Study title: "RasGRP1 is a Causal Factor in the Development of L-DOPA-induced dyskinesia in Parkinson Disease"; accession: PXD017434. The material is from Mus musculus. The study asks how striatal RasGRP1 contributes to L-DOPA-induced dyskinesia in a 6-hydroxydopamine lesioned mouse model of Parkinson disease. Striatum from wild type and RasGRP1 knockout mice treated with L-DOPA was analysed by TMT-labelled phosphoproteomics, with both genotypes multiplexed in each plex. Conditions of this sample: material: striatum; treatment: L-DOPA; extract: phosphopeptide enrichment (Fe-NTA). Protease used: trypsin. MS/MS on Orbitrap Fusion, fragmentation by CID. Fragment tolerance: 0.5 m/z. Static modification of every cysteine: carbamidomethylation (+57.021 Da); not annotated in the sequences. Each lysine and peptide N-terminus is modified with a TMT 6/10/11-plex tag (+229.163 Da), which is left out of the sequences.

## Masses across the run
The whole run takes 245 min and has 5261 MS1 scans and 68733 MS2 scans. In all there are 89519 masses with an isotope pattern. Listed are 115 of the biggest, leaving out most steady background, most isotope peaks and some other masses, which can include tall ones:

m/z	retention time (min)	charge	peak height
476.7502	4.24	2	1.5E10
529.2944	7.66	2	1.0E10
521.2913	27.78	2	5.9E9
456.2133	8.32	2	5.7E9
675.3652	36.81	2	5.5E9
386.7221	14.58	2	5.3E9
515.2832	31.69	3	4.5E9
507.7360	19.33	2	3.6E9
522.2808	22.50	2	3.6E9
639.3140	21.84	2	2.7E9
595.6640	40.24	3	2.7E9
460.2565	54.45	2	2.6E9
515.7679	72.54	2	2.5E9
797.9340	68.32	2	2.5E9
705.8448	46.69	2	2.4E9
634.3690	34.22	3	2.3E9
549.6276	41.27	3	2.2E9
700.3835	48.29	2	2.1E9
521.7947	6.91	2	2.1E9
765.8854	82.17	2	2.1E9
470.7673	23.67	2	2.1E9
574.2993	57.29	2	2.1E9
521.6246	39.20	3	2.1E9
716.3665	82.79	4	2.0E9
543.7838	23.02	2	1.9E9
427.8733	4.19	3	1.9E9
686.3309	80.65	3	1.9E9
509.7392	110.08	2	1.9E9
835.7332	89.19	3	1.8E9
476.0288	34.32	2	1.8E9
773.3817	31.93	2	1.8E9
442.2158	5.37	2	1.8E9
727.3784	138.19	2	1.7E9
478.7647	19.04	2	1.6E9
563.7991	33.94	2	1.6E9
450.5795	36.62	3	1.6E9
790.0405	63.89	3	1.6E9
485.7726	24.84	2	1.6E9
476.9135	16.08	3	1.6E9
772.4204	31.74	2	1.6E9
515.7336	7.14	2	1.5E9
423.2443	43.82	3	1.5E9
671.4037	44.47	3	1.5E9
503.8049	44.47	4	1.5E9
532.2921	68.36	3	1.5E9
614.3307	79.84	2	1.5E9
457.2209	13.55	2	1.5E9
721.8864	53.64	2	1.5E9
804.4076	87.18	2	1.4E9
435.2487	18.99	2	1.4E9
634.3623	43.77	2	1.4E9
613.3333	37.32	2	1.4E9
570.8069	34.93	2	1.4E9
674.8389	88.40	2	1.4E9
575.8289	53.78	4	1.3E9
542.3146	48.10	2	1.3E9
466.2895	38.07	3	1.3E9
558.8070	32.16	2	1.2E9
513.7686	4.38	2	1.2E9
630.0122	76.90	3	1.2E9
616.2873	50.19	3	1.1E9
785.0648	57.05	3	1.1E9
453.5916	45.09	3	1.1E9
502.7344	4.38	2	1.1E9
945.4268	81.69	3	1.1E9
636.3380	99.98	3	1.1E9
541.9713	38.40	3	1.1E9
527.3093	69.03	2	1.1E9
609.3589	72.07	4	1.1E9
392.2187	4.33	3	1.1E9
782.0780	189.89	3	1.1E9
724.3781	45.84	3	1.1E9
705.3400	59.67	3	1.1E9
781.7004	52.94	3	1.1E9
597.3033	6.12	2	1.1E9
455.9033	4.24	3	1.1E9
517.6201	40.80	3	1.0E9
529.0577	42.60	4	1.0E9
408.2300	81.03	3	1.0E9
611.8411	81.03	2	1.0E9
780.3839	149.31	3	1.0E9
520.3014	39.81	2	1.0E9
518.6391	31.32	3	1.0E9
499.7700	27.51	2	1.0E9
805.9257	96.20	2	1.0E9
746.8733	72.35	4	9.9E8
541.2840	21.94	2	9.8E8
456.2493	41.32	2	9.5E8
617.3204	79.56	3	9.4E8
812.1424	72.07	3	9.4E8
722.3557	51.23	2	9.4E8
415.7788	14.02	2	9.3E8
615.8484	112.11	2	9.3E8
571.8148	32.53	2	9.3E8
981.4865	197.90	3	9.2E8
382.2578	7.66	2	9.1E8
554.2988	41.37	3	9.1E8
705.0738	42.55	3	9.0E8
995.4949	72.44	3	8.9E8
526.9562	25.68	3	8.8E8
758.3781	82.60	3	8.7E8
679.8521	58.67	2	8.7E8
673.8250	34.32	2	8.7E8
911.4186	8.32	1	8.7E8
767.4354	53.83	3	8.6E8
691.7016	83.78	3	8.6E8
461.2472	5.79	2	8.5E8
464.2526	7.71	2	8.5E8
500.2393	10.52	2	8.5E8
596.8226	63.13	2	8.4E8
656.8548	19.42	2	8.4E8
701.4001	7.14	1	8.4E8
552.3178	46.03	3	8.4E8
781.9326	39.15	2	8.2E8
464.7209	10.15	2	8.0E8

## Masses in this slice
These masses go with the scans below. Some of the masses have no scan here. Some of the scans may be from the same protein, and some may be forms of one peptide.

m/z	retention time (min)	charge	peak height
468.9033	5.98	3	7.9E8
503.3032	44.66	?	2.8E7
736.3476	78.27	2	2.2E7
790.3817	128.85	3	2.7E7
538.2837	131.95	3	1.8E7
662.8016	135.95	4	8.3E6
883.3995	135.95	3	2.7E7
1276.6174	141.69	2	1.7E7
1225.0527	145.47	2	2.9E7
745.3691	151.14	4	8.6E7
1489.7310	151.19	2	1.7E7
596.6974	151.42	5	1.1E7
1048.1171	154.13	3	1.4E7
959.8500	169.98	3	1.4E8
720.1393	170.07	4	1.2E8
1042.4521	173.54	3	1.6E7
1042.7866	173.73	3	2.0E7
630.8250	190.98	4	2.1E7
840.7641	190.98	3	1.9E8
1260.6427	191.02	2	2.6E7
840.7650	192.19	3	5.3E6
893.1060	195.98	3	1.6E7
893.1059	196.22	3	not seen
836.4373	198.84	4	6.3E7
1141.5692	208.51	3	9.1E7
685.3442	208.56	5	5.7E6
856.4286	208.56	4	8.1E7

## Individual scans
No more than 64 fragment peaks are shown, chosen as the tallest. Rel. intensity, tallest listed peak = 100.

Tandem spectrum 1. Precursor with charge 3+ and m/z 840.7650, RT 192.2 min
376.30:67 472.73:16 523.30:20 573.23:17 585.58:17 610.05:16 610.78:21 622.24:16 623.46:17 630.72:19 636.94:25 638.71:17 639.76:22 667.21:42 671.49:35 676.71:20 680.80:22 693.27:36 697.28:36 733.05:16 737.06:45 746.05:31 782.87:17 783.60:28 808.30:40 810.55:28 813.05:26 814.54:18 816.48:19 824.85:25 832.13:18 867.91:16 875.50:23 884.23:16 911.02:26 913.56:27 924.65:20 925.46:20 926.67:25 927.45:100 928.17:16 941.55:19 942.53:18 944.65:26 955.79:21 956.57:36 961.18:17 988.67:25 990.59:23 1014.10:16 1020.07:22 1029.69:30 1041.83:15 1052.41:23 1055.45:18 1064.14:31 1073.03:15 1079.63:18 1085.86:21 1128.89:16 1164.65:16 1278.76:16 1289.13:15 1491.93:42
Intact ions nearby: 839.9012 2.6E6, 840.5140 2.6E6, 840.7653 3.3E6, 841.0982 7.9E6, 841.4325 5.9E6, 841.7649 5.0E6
Hits:
1. LGGDVS(+79.97)PTQIDVSQFGSFK, fairly confident, 90%
2. LGGDVSPT(+79.97)QIDVSQFGSFK, doubtful, 10%
Localization is not certain.
Fragment annotation under the best match:
  927.45 b15++
  376.30 y1
  667.21 y4
  1491.93 b12
  808.30 precursor-H3PO4+++
  697.28 b11++
  671.49 b5
  1064.14 b18-H2O++
  1029.69 y7
  990.59 b17-H2O++
  639.76 b10++
  924.65 y6-H2O
  523.30 y2
  814.54 y5
  1164.65 b9
  1128.89 y8
  1073.03 b18++

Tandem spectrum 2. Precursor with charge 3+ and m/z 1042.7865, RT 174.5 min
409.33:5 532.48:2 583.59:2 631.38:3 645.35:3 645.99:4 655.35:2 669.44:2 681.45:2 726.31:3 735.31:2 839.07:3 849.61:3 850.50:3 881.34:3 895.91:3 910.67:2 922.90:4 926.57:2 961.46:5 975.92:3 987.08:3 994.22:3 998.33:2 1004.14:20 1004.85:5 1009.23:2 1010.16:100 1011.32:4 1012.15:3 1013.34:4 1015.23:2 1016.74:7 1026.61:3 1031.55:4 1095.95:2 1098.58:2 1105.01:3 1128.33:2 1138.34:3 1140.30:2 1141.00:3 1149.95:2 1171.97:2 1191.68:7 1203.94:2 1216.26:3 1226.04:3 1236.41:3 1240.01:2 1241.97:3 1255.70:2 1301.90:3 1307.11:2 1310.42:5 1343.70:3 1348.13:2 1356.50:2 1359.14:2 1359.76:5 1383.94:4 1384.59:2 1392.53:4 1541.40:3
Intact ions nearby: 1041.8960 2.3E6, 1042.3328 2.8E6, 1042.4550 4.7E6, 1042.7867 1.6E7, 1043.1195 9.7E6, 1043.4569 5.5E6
Hits:
1. SEQSSMSIEFGQES(+79.97)PEHSLAMDFSR at M+1, tentative, 55%
2. SEQSSMS(+79.97)IEFGQESPEHSLAMDFSR at M+1, doubtful, 10%
3. SEQSS(+79.97)MSIEFGQESPEHSLAMDFSR at M+1, doubtful, 5%
4. S(+79.97)EQSSMSIEFGQESPEHSLAMDFSR at M+1, doubtful, 5%
5. another sequence or form, doubtful, 25%
Localization is not certain.
Fragment annotation under the best match:
  1010.16 precursor-H3PO4+++
  409.33 y3
  1310.42 b22-H3PO4++
  1383.94 b23-H3PO4++
  1031.55 y18-H3PO4++
  726.31 y6
  655.35 y5
  926.57 y8
  1359.14 b22++

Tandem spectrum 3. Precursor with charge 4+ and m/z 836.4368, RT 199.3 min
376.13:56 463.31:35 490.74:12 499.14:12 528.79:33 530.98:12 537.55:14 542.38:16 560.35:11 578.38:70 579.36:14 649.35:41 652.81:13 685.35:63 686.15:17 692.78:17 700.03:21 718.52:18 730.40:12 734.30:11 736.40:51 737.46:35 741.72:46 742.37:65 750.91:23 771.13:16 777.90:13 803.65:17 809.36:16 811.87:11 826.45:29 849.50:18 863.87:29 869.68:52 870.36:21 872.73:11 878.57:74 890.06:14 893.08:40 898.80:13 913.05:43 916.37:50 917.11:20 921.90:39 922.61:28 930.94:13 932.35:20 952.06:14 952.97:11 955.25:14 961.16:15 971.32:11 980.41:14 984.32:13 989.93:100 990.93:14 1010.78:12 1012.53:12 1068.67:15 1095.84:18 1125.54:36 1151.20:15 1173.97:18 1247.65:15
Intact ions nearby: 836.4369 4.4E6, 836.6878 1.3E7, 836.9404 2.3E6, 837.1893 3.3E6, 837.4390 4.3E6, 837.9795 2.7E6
Hits:
1. VLS(+79.97)PLRSPPLLGSESPYEDFLSADSK, tentative, 45%
2. VLSPLRS(+79.97)PPLLGSESPYEDFLSADSK, tentative, 45%
3. another sequence or form, doubtful, 10%
Localization is not certain.
Fragment annotation under the best match:
  878.57 b14++
  578.38 y3
  685.35 b10++
  376.13 y1
  736.40 y5
  913.05 b15-H2O++
  649.35 y4
  463.31 y2
  750.91 y11++
  849.50 y6
  1247.65 b20++
  579.36 y3 13C
  930.94 y15++
  560.35 y3-H2O

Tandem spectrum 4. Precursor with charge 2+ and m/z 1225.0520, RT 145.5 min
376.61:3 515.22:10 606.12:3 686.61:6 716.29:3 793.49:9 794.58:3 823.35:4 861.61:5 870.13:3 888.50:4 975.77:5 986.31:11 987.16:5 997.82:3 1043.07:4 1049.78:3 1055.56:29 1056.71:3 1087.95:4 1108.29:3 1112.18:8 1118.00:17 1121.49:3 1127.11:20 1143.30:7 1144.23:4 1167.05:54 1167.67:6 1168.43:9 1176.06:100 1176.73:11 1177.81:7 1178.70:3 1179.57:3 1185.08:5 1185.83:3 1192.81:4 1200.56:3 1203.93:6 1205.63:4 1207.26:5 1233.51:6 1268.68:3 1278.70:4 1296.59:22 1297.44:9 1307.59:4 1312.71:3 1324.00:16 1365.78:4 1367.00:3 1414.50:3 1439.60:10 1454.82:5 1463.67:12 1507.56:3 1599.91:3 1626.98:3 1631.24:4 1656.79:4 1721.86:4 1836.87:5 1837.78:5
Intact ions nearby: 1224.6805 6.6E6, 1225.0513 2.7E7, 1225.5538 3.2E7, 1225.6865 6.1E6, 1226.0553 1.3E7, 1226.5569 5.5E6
Hits:
1. ESS(+79.97)PLYS(+79.97)PGFSDSTSAAK, leaning, 80%
2. ES(+79.97)SPLYS(+79.97)PGFSDSTSAAK, doubtful, 15%
Localization is not certain.
Fragment annotation under the best match:
  1176.06 precursor-H3PO4++
  1055.56 b7-H3PO4
  1296.59 y11
  1463.67 y12
  986.31 b6
  515.22 b3-H3PO4
  1297.44 y11 13C
  793.49 y6
  987.16 b6 13C
  1836.87 y15
  1837.78 y15 13C
  888.50 b6-H3PO4
  1278.70 y11-H2O
  1365.78 y12-H3PO4
  1656.79 b12
  823.35 b5
  1721.86 y14-H2O
  1307.59 b9
  794.58 y6 13C
  1056.71 b7-H3PO4 13C

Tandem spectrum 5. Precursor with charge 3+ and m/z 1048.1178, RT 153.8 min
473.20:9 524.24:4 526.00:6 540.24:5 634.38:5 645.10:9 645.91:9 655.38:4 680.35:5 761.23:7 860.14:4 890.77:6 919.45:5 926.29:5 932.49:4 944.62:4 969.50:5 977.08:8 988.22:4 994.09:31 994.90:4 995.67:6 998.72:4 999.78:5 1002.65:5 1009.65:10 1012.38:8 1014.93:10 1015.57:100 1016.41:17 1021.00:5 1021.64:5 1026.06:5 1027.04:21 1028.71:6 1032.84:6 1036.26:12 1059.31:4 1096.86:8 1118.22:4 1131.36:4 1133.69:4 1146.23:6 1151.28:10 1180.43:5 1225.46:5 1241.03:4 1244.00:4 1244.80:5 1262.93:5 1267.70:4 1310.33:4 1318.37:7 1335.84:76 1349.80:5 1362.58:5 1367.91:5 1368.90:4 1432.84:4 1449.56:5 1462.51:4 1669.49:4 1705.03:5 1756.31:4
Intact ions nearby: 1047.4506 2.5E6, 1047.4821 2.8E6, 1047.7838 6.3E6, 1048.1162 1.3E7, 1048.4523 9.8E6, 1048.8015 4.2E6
Hits:
1. SEQSSM(+15.99)S(+79.97)IEFGQESPEHSLAMDFSR at M+1, doubtful, 15%
2. SEQSSM(+15.99)SIEFGQES(+79.97)PEHSLAMDFSR at M+1, doubtful, 10%
3. SEQSS(+79.97)M(+15.99)SIEFGQESPEHSLAMDFSR at M+1, doubtful, 10%
4. S(+79.97)EQSSM(+15.99)SIEFGQESPEHSLAMDFSR at M+1, doubtful, 10%
5. another sequence or form, tentative, 55%
Localization is not certain.
Fragment annotation under the best match:
  1015.57 precursor-H3PO4+++
  645.10 y11++
  1318.37 b22-H3PO4++
  919.45 y16++
  524.24 y4
  1244.00 b20++
  655.38 y5
  1241.03 y21++

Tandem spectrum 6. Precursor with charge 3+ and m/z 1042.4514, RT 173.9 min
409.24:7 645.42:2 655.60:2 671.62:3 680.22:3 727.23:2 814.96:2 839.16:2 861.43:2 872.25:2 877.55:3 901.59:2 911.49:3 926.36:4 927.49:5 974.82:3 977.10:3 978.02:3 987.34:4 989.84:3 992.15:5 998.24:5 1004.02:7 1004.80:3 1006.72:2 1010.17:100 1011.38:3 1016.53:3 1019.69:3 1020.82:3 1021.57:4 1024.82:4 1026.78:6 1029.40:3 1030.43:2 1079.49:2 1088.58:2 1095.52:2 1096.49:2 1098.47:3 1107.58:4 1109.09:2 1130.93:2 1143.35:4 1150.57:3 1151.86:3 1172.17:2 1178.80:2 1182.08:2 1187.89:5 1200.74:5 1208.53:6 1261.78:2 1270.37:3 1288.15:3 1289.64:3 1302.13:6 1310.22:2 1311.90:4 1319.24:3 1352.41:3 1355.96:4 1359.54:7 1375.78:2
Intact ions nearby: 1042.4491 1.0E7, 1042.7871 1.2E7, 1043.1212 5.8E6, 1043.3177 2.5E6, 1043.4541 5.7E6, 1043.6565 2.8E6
Hits:
1. SEQSSMSIEFGQES(+79.97)PEHSLAMDFSR, leaning, 80%
2. SEQSSMSIEFGQESPEHS(+79.97)LAMDFSR, doubtful, 5%
Localization is not certain.
Fragment annotation under the best match:
  1010.17 precursor-H3PO4+++
  409.24 y3
  1208.53 b9
  926.36 y8
  1289.64 y11
  1310.22 b22-H3PO4++
  1079.49 b8

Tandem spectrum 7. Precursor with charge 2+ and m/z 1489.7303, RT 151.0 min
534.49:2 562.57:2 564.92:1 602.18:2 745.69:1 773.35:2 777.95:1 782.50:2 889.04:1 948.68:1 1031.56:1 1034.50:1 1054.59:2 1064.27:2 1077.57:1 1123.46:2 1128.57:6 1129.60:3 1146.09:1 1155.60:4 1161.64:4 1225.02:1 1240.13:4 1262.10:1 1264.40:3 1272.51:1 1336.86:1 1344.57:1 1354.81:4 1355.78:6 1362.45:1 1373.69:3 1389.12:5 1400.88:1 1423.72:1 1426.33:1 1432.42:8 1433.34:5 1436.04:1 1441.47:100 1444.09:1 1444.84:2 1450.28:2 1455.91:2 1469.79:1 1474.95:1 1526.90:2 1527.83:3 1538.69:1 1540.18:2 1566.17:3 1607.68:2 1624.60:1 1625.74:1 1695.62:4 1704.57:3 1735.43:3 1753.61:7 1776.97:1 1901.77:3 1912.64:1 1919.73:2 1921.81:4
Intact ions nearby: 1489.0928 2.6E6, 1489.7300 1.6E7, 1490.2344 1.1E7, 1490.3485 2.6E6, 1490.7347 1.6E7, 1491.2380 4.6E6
Hits:
1. QGFPDRESPVS(+79.97)DLTSTGLYQDK, tentative, 45%
2. QGFPDRES(+79.97)PVSDLTSTGLYQDK, tentative, 40%
Localization is not certain.
Fragment annotation under the best match:
  1128.57 b8-H2O
  1354.81 y10
  1901.77 y15-H2O
  1919.73 y15
  1538.69 y12-H3PO4

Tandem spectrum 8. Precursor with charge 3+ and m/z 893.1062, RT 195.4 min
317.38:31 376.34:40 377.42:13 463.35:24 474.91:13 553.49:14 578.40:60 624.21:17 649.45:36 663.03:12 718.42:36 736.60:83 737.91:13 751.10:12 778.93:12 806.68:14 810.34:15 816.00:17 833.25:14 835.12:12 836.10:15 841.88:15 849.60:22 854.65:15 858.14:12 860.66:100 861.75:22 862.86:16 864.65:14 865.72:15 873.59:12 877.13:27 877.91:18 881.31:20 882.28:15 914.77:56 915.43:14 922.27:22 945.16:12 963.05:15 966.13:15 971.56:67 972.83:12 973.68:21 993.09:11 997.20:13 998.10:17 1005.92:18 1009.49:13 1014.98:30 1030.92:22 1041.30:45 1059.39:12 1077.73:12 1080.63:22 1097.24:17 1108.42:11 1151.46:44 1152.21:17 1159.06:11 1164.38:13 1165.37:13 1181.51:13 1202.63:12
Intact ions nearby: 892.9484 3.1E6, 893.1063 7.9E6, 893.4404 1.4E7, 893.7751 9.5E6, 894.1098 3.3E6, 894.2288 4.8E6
Hits:
1. SPPLLGSES(+79.97)PYEDFLSADSK, fairly confident, 85%
2. SPPLLGS(+79.97)ESPYEDFLSADSK, doubtful, 10%
Localization is not certain.
Fragment annotation under the best match:
  860.66 precursor-H3PO4+++
  736.60 y5
  578.40 y3
  914.77 b14++
  1151.46 b19++
  376.34 y1
  718.42 y5-H2O
  649.45 y4
  317.38 b1
  1014.98 b16++
  463.35 y2
  849.60 y6
  966.13 b16-H3PO4++
  377.42 y1 13C
  751.10 y11++

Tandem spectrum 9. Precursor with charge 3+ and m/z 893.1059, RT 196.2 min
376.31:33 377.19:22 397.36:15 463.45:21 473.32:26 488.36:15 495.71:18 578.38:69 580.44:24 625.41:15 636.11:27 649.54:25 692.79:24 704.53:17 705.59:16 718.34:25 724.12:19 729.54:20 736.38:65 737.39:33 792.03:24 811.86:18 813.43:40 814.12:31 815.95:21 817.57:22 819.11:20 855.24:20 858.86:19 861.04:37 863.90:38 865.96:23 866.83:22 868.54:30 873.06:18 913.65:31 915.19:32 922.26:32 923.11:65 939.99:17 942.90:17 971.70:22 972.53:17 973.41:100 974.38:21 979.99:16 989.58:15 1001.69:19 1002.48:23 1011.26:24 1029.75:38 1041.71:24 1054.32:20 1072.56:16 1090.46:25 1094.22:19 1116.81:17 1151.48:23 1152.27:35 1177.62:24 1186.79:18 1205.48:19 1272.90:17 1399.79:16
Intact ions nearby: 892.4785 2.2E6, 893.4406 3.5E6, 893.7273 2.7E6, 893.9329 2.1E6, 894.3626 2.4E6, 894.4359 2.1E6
The same precursor as scan 8. A modification may sit on another residue here, which would move the fragments between the two sites. Recurring here: scan 8's b14++, b19++, y1, y2, y3, y4 and y5.
Hits:
1. S(+79.97)PPLLGSESPYEDFLSADSK, leaning, 65%
2. SPPLLGSES(+79.97)PYEDFLSADSK, doubtful, 15%
3. SPPLLGS(+79.97)ESPYEDFLSADSK, doubtful, 15%
Localization is not certain.
Fragment annotation under the best match:
  578.38 y3
  736.38 y5
  376.31 y1
  737.39 y5 13C
  915.19 b14++
  718.34 y5-H2O
  649.54 y4
  1090.46 b8
  1041.71 b17-H2O++
  1177.62 b9
  865.96 b14-H3PO4++
  1151.48 b19++
  971.70 b15++
  817.57 b5
  463.45 y2
  1001.69 b17-H3PO4++
  858.86 y13++
  704.53 b4
  1072.56 b8-H2O
  397.36 b1

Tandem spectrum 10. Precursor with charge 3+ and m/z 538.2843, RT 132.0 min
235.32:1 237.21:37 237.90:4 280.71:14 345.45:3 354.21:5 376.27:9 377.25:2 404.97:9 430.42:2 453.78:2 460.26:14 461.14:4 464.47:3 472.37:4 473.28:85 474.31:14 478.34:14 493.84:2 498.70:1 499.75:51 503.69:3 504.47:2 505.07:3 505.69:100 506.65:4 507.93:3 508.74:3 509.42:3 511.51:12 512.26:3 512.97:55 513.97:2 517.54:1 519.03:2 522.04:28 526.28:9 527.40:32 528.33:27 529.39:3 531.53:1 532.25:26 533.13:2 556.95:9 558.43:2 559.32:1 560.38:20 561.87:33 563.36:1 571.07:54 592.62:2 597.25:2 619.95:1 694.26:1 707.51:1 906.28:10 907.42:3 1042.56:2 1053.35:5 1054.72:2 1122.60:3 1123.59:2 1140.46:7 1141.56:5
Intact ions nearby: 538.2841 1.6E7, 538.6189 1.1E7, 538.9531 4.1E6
Hits:
1. SIS(+79.97)PPDFSPK, fairly confident, 95%
2. S(+79.97)ISPPDFSPK, doubtful, 5%
Localization is not certain.
Fragment annotation under the best match:
  505.69 precursor-H3PO4+++
  473.28 y2
  571.07 b8++
  499.75 y7-H2O++
  237.21 y2++
  561.87 b8-H2O++
  527.40 b7++
  522.04 b8-H3PO4++
  532.25 precursor-H2O+++
  560.38 y3
  280.71 y3++
  478.34 b7-H3PO4++
  474.31 y2 13C
  460.26 y6++
  906.28 b6
  404.97 b6-H3PO4++
  376.27 y1
  1140.46 b8
  354.21 y4++
  1141.56 b8 13C
  1053.35 b7
  508.74 y7++
  907.42 b6 13C
  453.78 b6++
  1042.56 b8-H3PO4
  597.25 b3
  377.25 y1 13C
  694.26 b4

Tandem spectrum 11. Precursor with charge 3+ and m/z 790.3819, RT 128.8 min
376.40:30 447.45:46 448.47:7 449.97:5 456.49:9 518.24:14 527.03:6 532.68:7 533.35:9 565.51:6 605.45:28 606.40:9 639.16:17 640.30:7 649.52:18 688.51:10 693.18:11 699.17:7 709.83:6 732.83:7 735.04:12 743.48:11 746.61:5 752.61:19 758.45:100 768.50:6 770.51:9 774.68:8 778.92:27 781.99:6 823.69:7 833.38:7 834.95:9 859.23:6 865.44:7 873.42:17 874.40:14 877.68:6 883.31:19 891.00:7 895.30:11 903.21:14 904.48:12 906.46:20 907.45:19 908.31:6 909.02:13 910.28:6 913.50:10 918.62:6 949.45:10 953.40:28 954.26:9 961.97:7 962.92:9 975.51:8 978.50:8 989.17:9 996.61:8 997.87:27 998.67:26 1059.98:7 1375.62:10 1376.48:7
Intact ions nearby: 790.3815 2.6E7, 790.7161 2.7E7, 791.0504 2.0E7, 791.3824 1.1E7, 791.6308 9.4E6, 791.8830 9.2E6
Hits:
1. ESSPLYS(+79.97)PGFSDSTSAAK, leaning, 75%
2. ESSPLYSPGFSDS(+79.97)TSAAK, doubtful, 10%
3. ESSPLYSPGFSDST(+79.97)SAAK, doubtful, 10%
4. ESSPLYSPGFS(+79.97)DSTSAAK, doubtful, 5%
Localization is not certain.
Fragment annotation under the best match:
  447.45 y2
  376.40 y1
  605.45 y4
  906.46 b6
  883.31 b14++
  639.16 b10-H3PO4++
  518.24 y3
  743.48 b5
  606.40 y4 13C
  533.35 b3
  962.92 y16++
  978.50 y8-NH3
  975.51 b7-H3PO4
  448.47 y2 13C
  961.97 b16++
  565.51 b9-H3PO4++
  877.68 b15-H3PO4++

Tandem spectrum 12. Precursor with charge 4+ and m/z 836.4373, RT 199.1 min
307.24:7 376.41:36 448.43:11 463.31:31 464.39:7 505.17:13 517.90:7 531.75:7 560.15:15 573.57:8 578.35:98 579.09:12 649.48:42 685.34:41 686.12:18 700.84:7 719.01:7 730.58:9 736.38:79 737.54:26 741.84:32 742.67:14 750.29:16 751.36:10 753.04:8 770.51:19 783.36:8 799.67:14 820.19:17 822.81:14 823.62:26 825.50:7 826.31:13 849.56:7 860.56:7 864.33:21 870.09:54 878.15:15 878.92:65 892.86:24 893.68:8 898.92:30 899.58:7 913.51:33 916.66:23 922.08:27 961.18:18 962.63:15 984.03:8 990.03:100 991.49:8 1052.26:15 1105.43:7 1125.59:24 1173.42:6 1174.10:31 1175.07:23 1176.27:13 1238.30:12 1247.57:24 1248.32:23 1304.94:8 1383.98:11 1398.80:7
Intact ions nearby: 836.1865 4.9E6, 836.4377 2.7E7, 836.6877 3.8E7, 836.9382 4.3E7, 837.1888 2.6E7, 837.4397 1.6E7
Relative to scan 8, the neutral mass is about 665.42 Da heavier. The peaks in common include scan 8's y1, y2, y3, y4, y5 and y6. Moved by the same mass, divided by the ion's charge: that scan's b14++ to 1247.57 (b20++ here).
Hits:
1. VLSPLRS(+79.97)PPLLGSESPYEDFLSADSK, leaning, 65%
2. VLS(+79.97)PLRSPPLLGSESPYEDFLSADSK, doubtful, 30%
Localization is not certain.
Fragment annotation under the best match:
  578.35 y3
  736.38 y5
  878.92 b14++
  649.48 y4
  685.34 b10++
  376.41 y1
  741.84 b11++
  1174.10 b19++
  463.31 y2
  737.54 y5 13C
  1247.57 b20++
  1125.59 b19-H3PO4++
  770.51 b12++
  1052.26 b17++
  448.43 b6++
  1398.80 y23-H2O++
  849.56 y6
  464.39 y2 13C

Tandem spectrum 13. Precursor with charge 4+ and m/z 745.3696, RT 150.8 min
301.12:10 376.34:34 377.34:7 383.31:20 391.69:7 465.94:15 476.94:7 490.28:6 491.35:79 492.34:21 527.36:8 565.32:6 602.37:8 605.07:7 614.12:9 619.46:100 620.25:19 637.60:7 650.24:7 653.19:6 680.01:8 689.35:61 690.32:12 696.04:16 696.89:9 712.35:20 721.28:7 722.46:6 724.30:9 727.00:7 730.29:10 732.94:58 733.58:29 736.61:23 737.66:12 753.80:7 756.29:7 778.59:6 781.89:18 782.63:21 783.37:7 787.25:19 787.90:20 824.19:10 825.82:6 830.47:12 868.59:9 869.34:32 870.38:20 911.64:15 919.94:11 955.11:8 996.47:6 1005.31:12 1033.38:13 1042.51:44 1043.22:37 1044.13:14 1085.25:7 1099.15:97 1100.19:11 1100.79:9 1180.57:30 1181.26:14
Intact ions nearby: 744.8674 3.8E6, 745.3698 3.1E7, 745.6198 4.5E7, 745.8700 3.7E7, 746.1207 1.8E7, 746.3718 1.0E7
Hits:
1. QGFPDRES(+79.97)PVSDLTSTGLYQDK, leaning, 65%
2. QGFPDRESPVS(+79.97)DLTSTGLYQDK, doubtful, 25%
Localization is not certain.
Fragment annotation under the best match:
  619.46 y3
  1099.15 b18++
  491.35 y2
  1042.51 b17++
  376.34 y1
  869.34 b13++
  1180.57 b19++
  492.34 y2 13C
  782.63 y4
  465.94 b6++
  1005.31 b16-H2O++
  919.94 b14++
  527.36 y7++
  602.37 y3-NH3
  476.94 y6++
  377.34 y1 13C
  391.69 y4++

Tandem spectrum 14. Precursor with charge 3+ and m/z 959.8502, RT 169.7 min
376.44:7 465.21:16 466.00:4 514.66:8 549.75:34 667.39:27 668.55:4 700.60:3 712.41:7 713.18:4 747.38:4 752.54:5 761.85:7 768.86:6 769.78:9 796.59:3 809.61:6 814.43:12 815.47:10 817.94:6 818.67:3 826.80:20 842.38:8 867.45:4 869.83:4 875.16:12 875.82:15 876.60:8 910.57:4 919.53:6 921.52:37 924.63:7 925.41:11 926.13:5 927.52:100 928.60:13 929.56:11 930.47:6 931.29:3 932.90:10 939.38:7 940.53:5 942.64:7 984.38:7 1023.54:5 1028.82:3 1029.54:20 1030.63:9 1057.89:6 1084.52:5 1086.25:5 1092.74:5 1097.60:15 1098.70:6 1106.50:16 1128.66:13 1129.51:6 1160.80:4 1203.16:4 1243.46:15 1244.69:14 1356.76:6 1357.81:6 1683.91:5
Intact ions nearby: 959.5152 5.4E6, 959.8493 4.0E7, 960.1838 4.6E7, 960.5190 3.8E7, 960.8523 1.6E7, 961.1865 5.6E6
Compared with scan 1, the neutral mass is about 357.26 Da heavier. Recurring here: that scan's y4, y5, y7 and y8. Shifted by that mass, divided by the ion's charge: scan 1's b10++ to 817.94 (b11++ here), b15++ to 1106.50 (b16++ here).
Hits:
1. KLGGDVS(+79.97)PTQIDVSQFGSFK, fairly confident, 95%
Fragment annotation:
  927.52 precursor-H3PO4+++
  549.75 b7-H3PO4++
  667.39 y4
  826.80 b12-H3PO4++
  1029.54 y7
  1106.50 b16++
  465.21 b5++
  1243.46 y9 or b19-NH3++
  1128.66 y8
  814.43 y5
  875.16 b12++
  1030.63 y7 13C
  942.64 y6
  712.41 b10-H3PO4++
  1129.51 y8 13C
  817.94 b11++
  768.86 b11-H3PO4++
  919.53 b14-H3PO4++
  1356.76 y10
  668.55 y4 13C
  700.60 b2

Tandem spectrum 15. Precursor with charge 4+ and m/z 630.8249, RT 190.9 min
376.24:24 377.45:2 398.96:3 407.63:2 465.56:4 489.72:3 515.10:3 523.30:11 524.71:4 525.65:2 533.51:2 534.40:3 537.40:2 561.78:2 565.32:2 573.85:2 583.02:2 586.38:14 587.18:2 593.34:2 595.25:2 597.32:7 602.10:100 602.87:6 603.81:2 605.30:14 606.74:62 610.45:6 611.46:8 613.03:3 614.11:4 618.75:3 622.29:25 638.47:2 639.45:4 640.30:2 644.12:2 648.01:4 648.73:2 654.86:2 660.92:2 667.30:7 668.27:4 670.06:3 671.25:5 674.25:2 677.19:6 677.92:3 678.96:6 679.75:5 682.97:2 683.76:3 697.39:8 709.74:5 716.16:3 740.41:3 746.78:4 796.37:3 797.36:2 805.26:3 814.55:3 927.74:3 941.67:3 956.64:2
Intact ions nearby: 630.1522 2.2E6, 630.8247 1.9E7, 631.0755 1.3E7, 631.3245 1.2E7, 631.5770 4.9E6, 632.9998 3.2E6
The same neutral mass as scan 1, in a different charge state. The peaks in common include scan 1's b5, y1, y2, y4 and y5.
Hits:
1. LGGDVS(+79.97)PTQIDVSQFGSFK, fairly confident, 95%
Fragment annotation:
  606.74 precursor-H3PO4++++
  622.29 y9++
  376.24 y1
  523.30 y2
  667.30 y4
  610.45 y3
  671.25 b5
  814.55 y5
  740.41 b6-H3PO4

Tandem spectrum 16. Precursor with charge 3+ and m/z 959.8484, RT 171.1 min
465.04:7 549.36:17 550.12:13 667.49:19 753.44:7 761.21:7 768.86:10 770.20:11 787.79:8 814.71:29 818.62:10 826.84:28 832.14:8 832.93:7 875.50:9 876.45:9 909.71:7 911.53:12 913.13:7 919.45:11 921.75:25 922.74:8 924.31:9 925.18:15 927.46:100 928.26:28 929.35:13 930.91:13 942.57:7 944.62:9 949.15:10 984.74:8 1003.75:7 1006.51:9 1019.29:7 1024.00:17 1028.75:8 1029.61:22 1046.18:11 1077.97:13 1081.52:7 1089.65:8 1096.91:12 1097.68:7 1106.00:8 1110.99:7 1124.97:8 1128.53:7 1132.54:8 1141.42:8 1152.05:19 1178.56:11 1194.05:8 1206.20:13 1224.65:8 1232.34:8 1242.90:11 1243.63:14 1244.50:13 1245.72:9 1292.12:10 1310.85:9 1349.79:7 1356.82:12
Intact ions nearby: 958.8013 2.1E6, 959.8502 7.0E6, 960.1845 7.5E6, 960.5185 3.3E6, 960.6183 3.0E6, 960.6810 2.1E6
The same precursor as scan 14. The peaks in common include that scan's b12++, b16++, y4, y6, y7, y8 and y10.
Hits:
1. KLGGDVS(+79.97)PTQIDVSQFGSFK, confident, 98%
Fragment annotation:
  927.46 precursor-H3PO4+++
  814.71 b4 or y5
  826.84 b12-H3PO4++
  1029.61 y7
  667.49 y4
  549.36 b7-H3PO4++
  925.18 b13++
  1243.63 y9
  1244.50 y9 13C
  1356.82 y10
  1178.56 b18++ or b7-NH3
  1242.90 b19-H2O++
  876.45 b13-H3PO4++ or y14-H3PO4++
  875.50 b12++
  1106.00 b16++
  1028.75 b6
  1089.65 y18++
  1128.53 y8
  942.57 y6

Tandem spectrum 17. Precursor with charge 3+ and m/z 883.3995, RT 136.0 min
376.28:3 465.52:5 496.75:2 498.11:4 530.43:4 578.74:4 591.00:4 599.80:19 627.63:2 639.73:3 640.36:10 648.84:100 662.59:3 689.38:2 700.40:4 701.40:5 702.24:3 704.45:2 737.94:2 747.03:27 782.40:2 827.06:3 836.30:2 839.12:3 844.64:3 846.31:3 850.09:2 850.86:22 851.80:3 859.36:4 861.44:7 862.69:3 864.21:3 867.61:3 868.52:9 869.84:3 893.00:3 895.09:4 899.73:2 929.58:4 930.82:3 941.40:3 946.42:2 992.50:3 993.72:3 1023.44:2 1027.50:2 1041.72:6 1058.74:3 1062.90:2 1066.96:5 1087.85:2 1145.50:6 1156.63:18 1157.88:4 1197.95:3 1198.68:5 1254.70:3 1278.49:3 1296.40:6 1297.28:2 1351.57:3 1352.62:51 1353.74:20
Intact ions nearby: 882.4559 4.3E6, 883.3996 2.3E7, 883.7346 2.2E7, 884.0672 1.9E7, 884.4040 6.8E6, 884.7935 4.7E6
Hits:
1. ASLS(+79.97)PM(+15.99)DEPVPDSES(+79.97)PVEK, leaning, 80%
2. AS(+79.97)LSPM(+15.99)DEPVPDSES(+79.97)PVEK, doubtful, 15%
Localization is not certain.
Fragment annotation under the best match:
  648.84 y9++
  1352.62 b10
  747.03 y11++
  850.86 precursor-H3PO4+++
  1353.74 b10 13C
  599.80 y9-H3PO4++
  1156.63 b8
  868.52 y5
  701.40 y4
  1198.68 y9-H3PO4
  929.58 b7-H3PO4
  376.28 y1
  1254.70 b10-H3PO4
  702.24 y4 13C
  1027.50 b7

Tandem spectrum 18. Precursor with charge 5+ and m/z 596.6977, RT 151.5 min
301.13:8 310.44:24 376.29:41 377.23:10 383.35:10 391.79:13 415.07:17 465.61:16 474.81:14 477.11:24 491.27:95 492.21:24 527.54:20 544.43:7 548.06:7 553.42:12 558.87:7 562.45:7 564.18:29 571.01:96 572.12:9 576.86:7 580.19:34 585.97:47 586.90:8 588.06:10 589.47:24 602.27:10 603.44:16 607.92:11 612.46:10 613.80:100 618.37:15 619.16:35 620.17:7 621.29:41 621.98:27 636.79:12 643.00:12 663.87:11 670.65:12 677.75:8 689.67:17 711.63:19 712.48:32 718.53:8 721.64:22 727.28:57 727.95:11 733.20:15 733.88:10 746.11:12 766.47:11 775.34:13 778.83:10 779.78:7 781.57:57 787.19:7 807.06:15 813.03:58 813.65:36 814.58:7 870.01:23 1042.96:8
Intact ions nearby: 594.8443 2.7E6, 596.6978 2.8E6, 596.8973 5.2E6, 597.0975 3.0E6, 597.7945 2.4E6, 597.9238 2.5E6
Hits:
1. QGFPDRES(+79.97)PVSDLTSTGLYQDK at M+1, fairly confident, 90%
Fragment annotation:
  613.80 b8++ or b9-H3PO4++
  571.01 y8++
  491.27 y2
  813.03 b12++
  376.29 y1
  621.29 y9++
  619.16 y3
  492.21 y2 13C
  415.07 b2
  465.61 b6++
  391.79 y4++
  602.27 y3-NH3
  377.23 y1 13C
  778.83 y12++
  1042.96 b17++
  620.17 y3 13C
  562.45 b3
  576.86 precursor-H3PO4^5

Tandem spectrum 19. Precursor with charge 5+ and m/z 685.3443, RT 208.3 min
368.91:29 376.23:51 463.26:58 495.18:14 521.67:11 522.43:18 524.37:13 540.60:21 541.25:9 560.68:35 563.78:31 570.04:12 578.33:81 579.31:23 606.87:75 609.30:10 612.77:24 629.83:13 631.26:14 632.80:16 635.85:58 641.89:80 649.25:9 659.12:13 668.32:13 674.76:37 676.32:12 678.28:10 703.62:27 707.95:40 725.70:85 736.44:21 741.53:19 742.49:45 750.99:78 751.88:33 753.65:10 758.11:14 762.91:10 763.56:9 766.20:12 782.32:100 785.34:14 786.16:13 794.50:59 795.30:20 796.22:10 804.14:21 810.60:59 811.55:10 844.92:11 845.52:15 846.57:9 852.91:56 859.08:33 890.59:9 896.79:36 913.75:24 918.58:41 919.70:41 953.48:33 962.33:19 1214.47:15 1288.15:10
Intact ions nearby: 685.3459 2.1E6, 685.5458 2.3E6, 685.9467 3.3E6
Against scan 8, the neutral mass is about 745.39 Da heavier. Shared peaks include that scan's y1, y2, y3, y4, y5 and y11++.
Hits:
1. VLS(+79.97)PLRS(+79.97)PPLLGSESPYEDFLSADSK, fairly confident, 95%
Fragment annotation:
  725.70 b10++
  578.33 y3
  750.99 y11++
  810.60 b12++
  794.50 y12++
  463.26 y2
  376.23 y1
  918.58 b14++
  859.08 y13++
  368.91 y5++
  579.31 y3 13C
  736.44 y5
  962.33 b15++
  1214.47 b19++
  631.26 y4-H2O
  676.32 b10-H3PO4++
  844.92 b13-H2O++
  609.30 b3
  649.25 y4

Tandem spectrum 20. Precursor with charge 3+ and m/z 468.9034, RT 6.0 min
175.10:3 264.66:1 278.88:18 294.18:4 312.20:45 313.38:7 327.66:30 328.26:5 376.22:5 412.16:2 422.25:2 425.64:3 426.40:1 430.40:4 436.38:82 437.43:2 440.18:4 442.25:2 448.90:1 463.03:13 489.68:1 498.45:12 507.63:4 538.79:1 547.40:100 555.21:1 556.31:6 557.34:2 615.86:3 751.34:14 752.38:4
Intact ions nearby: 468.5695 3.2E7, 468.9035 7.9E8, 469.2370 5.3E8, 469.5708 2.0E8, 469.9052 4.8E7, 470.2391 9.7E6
Hits:
1. SRT(+79.97)PVQDHR, leaning, 80%
2. S(+79.97)RTPVQDHR, doubtful, 20%
Localization is not certain.
Fragment annotation under the best match:
  547.40 b7++
  436.38 precursor-H3PO4+++
  312.20 y2
  327.66 y5++ or b3++
  751.34 y6 or b4
  463.03 precursor-H2O+++
  498.45 b7-H3PO4++
  556.31 b3-H3PO4
  294.18 y2-H2O
  175.10 y1
  425.64 b5++
  615.86 b8++
  557.34 b3-H3PO4 13C
  555.21 y4

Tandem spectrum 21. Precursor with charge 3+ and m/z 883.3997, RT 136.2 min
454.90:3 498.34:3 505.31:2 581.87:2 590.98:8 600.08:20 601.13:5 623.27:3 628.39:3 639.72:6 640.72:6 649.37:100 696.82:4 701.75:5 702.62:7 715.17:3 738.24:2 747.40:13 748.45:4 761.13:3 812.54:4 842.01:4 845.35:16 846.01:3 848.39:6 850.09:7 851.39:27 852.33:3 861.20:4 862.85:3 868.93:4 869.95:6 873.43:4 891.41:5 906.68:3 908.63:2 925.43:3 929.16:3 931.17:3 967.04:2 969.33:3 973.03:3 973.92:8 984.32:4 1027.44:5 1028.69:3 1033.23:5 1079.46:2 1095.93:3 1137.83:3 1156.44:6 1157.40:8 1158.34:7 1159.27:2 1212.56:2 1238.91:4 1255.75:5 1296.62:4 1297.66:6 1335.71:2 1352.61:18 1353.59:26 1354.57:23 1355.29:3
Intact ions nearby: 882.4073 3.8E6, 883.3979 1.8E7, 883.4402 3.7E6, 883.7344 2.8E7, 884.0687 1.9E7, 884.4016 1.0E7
Hits:
1. ASLS(+79.97)PM(+15.99)DEPVPDSES(+79.97)PVEK, leaning, 65%
2. AS(+79.97)LSPM(+15.99)DEPVPDSES(+79.97)PVEK, doubtful, 10%
3. ASLS(+79.97)PM(+15.99)DEPVPDS(+79.97)ESPVEK, doubtful, 10%
4. another sequence or form, doubtful, 15%
Localization is not certain.
Fragment annotation under the best match:
  851.39 y5-NH3
  600.08 y9-H3PO4++ or y8++
  1352.61 b10
  973.92 b16-H3PO4++
  1297.66 y10-H3PO4
  1156.44 b8
  1027.44 b7
  1296.62 y9
  842.01 b14-H3PO4++
  868.93 y13++
  925.43 b15-H3PO4++
  852.33 y5-NH3 13C
  505.31 y2

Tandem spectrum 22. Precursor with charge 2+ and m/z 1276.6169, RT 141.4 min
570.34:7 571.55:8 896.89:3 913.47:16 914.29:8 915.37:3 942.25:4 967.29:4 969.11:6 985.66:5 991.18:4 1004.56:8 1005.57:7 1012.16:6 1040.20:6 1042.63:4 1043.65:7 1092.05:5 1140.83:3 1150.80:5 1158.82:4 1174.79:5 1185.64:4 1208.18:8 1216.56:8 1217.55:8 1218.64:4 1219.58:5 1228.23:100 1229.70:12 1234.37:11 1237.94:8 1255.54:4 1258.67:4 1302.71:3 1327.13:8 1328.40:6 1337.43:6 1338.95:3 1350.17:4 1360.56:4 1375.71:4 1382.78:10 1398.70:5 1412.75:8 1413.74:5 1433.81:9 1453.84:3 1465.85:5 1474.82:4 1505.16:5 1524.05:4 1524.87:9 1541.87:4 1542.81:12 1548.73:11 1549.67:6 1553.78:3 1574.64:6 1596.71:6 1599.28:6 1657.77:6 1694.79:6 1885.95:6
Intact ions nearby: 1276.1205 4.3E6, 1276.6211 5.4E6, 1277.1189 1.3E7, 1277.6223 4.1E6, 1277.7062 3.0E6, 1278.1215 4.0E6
Hits:
1. ASLS(+79.97)PMDEPVPDSESPVEK, fairly confident, 85%
2. another sequence or form, doubtful, 15%
Fragment annotation:
  913.47 b7-H3PO4
  1548.73 b12
  1433.81 b11
  1524.87 y12-NH3
  914.29 b7-H3PO4 13C
  1412.75 y11
  1216.56 y9
  1004.56 y7
  1217.55 y9 13C
  570.34 b4-H3PO4
  1549.67 b12 13C
  1413.74 y11 13C
  1219.58 b9-H2O
  1042.63 b8-H3PO4
  1541.87 y12

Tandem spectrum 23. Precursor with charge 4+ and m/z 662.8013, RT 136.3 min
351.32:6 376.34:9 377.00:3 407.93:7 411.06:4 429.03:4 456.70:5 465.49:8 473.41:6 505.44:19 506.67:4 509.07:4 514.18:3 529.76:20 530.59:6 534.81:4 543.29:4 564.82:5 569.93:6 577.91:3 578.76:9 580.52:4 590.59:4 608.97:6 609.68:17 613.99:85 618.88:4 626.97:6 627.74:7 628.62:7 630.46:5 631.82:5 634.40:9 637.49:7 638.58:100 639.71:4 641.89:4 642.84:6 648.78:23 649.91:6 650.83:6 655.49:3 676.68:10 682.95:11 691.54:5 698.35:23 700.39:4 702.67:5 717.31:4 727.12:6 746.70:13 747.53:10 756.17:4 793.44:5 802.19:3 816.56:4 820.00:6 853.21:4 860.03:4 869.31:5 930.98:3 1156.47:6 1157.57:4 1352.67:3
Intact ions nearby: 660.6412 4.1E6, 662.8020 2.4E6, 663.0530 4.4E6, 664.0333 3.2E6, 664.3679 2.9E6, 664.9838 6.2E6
Hits:
1. ASLS(+79.97)PM(+15.99)DEPVPDSES(+79.97)PVEK, tentative, 55%
2. ASLS(+79.97)PM(+15.99)DEPVPDS(+79.97)ESPVEK, doubtful, 15%
3. AS(+79.97)LSPM(+15.99)DEPVPDSES(+79.97)PVEK, doubtful, 15%
4. another sequence or form, doubtful, 15%
Localization is not certain.
Fragment annotation under the best match:
  638.58 precursor-H3PO4++++
  648.78 y9++
  698.35 y10++
  529.76 b8-H3PO4++
  505.44 y2
  746.70 y11++
  676.68 b11-H3PO4++ or b10++
  376.34 y1
  578.76 b9-H3PO4++ or b8++
  465.49 b7-H3PO4++
  820.00 y13-H3PO4++
  1156.47 b8
  473.41 a3
  1157.57 b8 13C
  1352.67 b10

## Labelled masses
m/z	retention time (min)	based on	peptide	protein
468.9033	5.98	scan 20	SRT(+79.97)PVQDHR (site uncertain)	Map1b
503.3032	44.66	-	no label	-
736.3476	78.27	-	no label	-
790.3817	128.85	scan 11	ESSPLYS(+79.97)PGFSDSTSAAK (site uncertain)	Map1b
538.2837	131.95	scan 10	SIS(+79.97)PPDFSPK (site uncertain)	Map1b
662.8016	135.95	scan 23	ASLS(+79.97)PM(+15.99)DEPVPDSES(+79.97)PVEK (site uncertain)	Map1b
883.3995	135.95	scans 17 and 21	ASLS(+79.97)PM(+15.99)DEPVPDSES(+79.97)PVEK (site uncertain)	Map1b
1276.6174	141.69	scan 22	ASLS(+79.97)PMDEPVPDSESPVEK	Map1b
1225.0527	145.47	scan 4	ESS(+79.97)PLYS(+79.97)PGFSDSTSAAK (site uncertain)	Map1b
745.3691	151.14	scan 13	QGFPDRES(+79.97)PVSDLTSTGLYQDK (site uncertain)	Map1b
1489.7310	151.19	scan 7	QGFPDRESPVS(+79.97)DLTSTGLYQDK (site uncertain)	Map1b
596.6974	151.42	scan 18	QGFPDRES(+79.97)PVSDLTSTGLYQDK at M+1	Map1b
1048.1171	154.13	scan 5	SEQSSM(+15.99)S(+79.97)IEFGQESPEHSLAMDFSR at M+1 (only a guess)	Map1b, if the peptide is right
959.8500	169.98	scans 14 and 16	KLGGDVS(+79.97)PTQIDVSQFGSFK	Map1b
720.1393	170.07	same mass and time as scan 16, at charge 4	KLGGDVS(+79.97)PTQIDVSQFGSFK	Map1b
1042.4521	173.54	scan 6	SEQSSMSIEFGQES(+79.97)PEHSLAMDFSR (site uncertain)	Map1b
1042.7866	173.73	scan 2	SEQSSMSIEFGQES(+79.97)PEHSLAMDFSR at M+1 (uncertain)	Map1b, if the peptide is right
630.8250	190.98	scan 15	LGGDVS(+79.97)PTQIDVSQFGSFK	Map1b
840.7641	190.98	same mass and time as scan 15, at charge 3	LGGDVS(+79.97)PTQIDVSQFGSFK	Map1b
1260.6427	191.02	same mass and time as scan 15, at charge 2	LGGDVS(+79.97)PTQIDVSQFGSFK	Map1b
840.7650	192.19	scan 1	LGGDVS(+79.97)PTQIDVSQFGSFK (site uncertain)	Map1b
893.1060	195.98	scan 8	SPPLLGSES(+79.97)PYEDFLSADSK (site uncertain)	Map1b
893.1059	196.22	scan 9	S(+79.97)PPLLGSESPYEDFLSADSK (site uncertain)	Map1b
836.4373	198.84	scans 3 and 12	VLSPLRS(+79.97)PPLLGSESPYEDFLSADSK (site uncertain)	Map1b
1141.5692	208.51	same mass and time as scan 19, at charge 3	VLS(+79.97)PLRS(+79.97)PPLLGSESPYEDFLSADSK	Map1b
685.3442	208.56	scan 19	VLS(+79.97)PLRS(+79.97)PPLLGSESPYEDFLSADSK	Map1b
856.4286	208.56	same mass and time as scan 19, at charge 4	VLS(+79.97)PLRS(+79.97)PPLLGSESPYEDFLSADSK	Map1b

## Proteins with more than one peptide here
- Scans 1, 3, 4, 6, 7, 8, 9, 10, 11, 12, 13, 14, 15, 16, 17, 18, 19, 20, 21, 22 and 23: 10 peptides of Microtubule-associated protein 1B (Map1b, P14873). These scans cover residues 1370-1414, 1431-1452, 1491-1510, 1614-1623, 1627-1660 and 1787-1804 of its 2464 residues. Scans 2 and 5 may belong here too.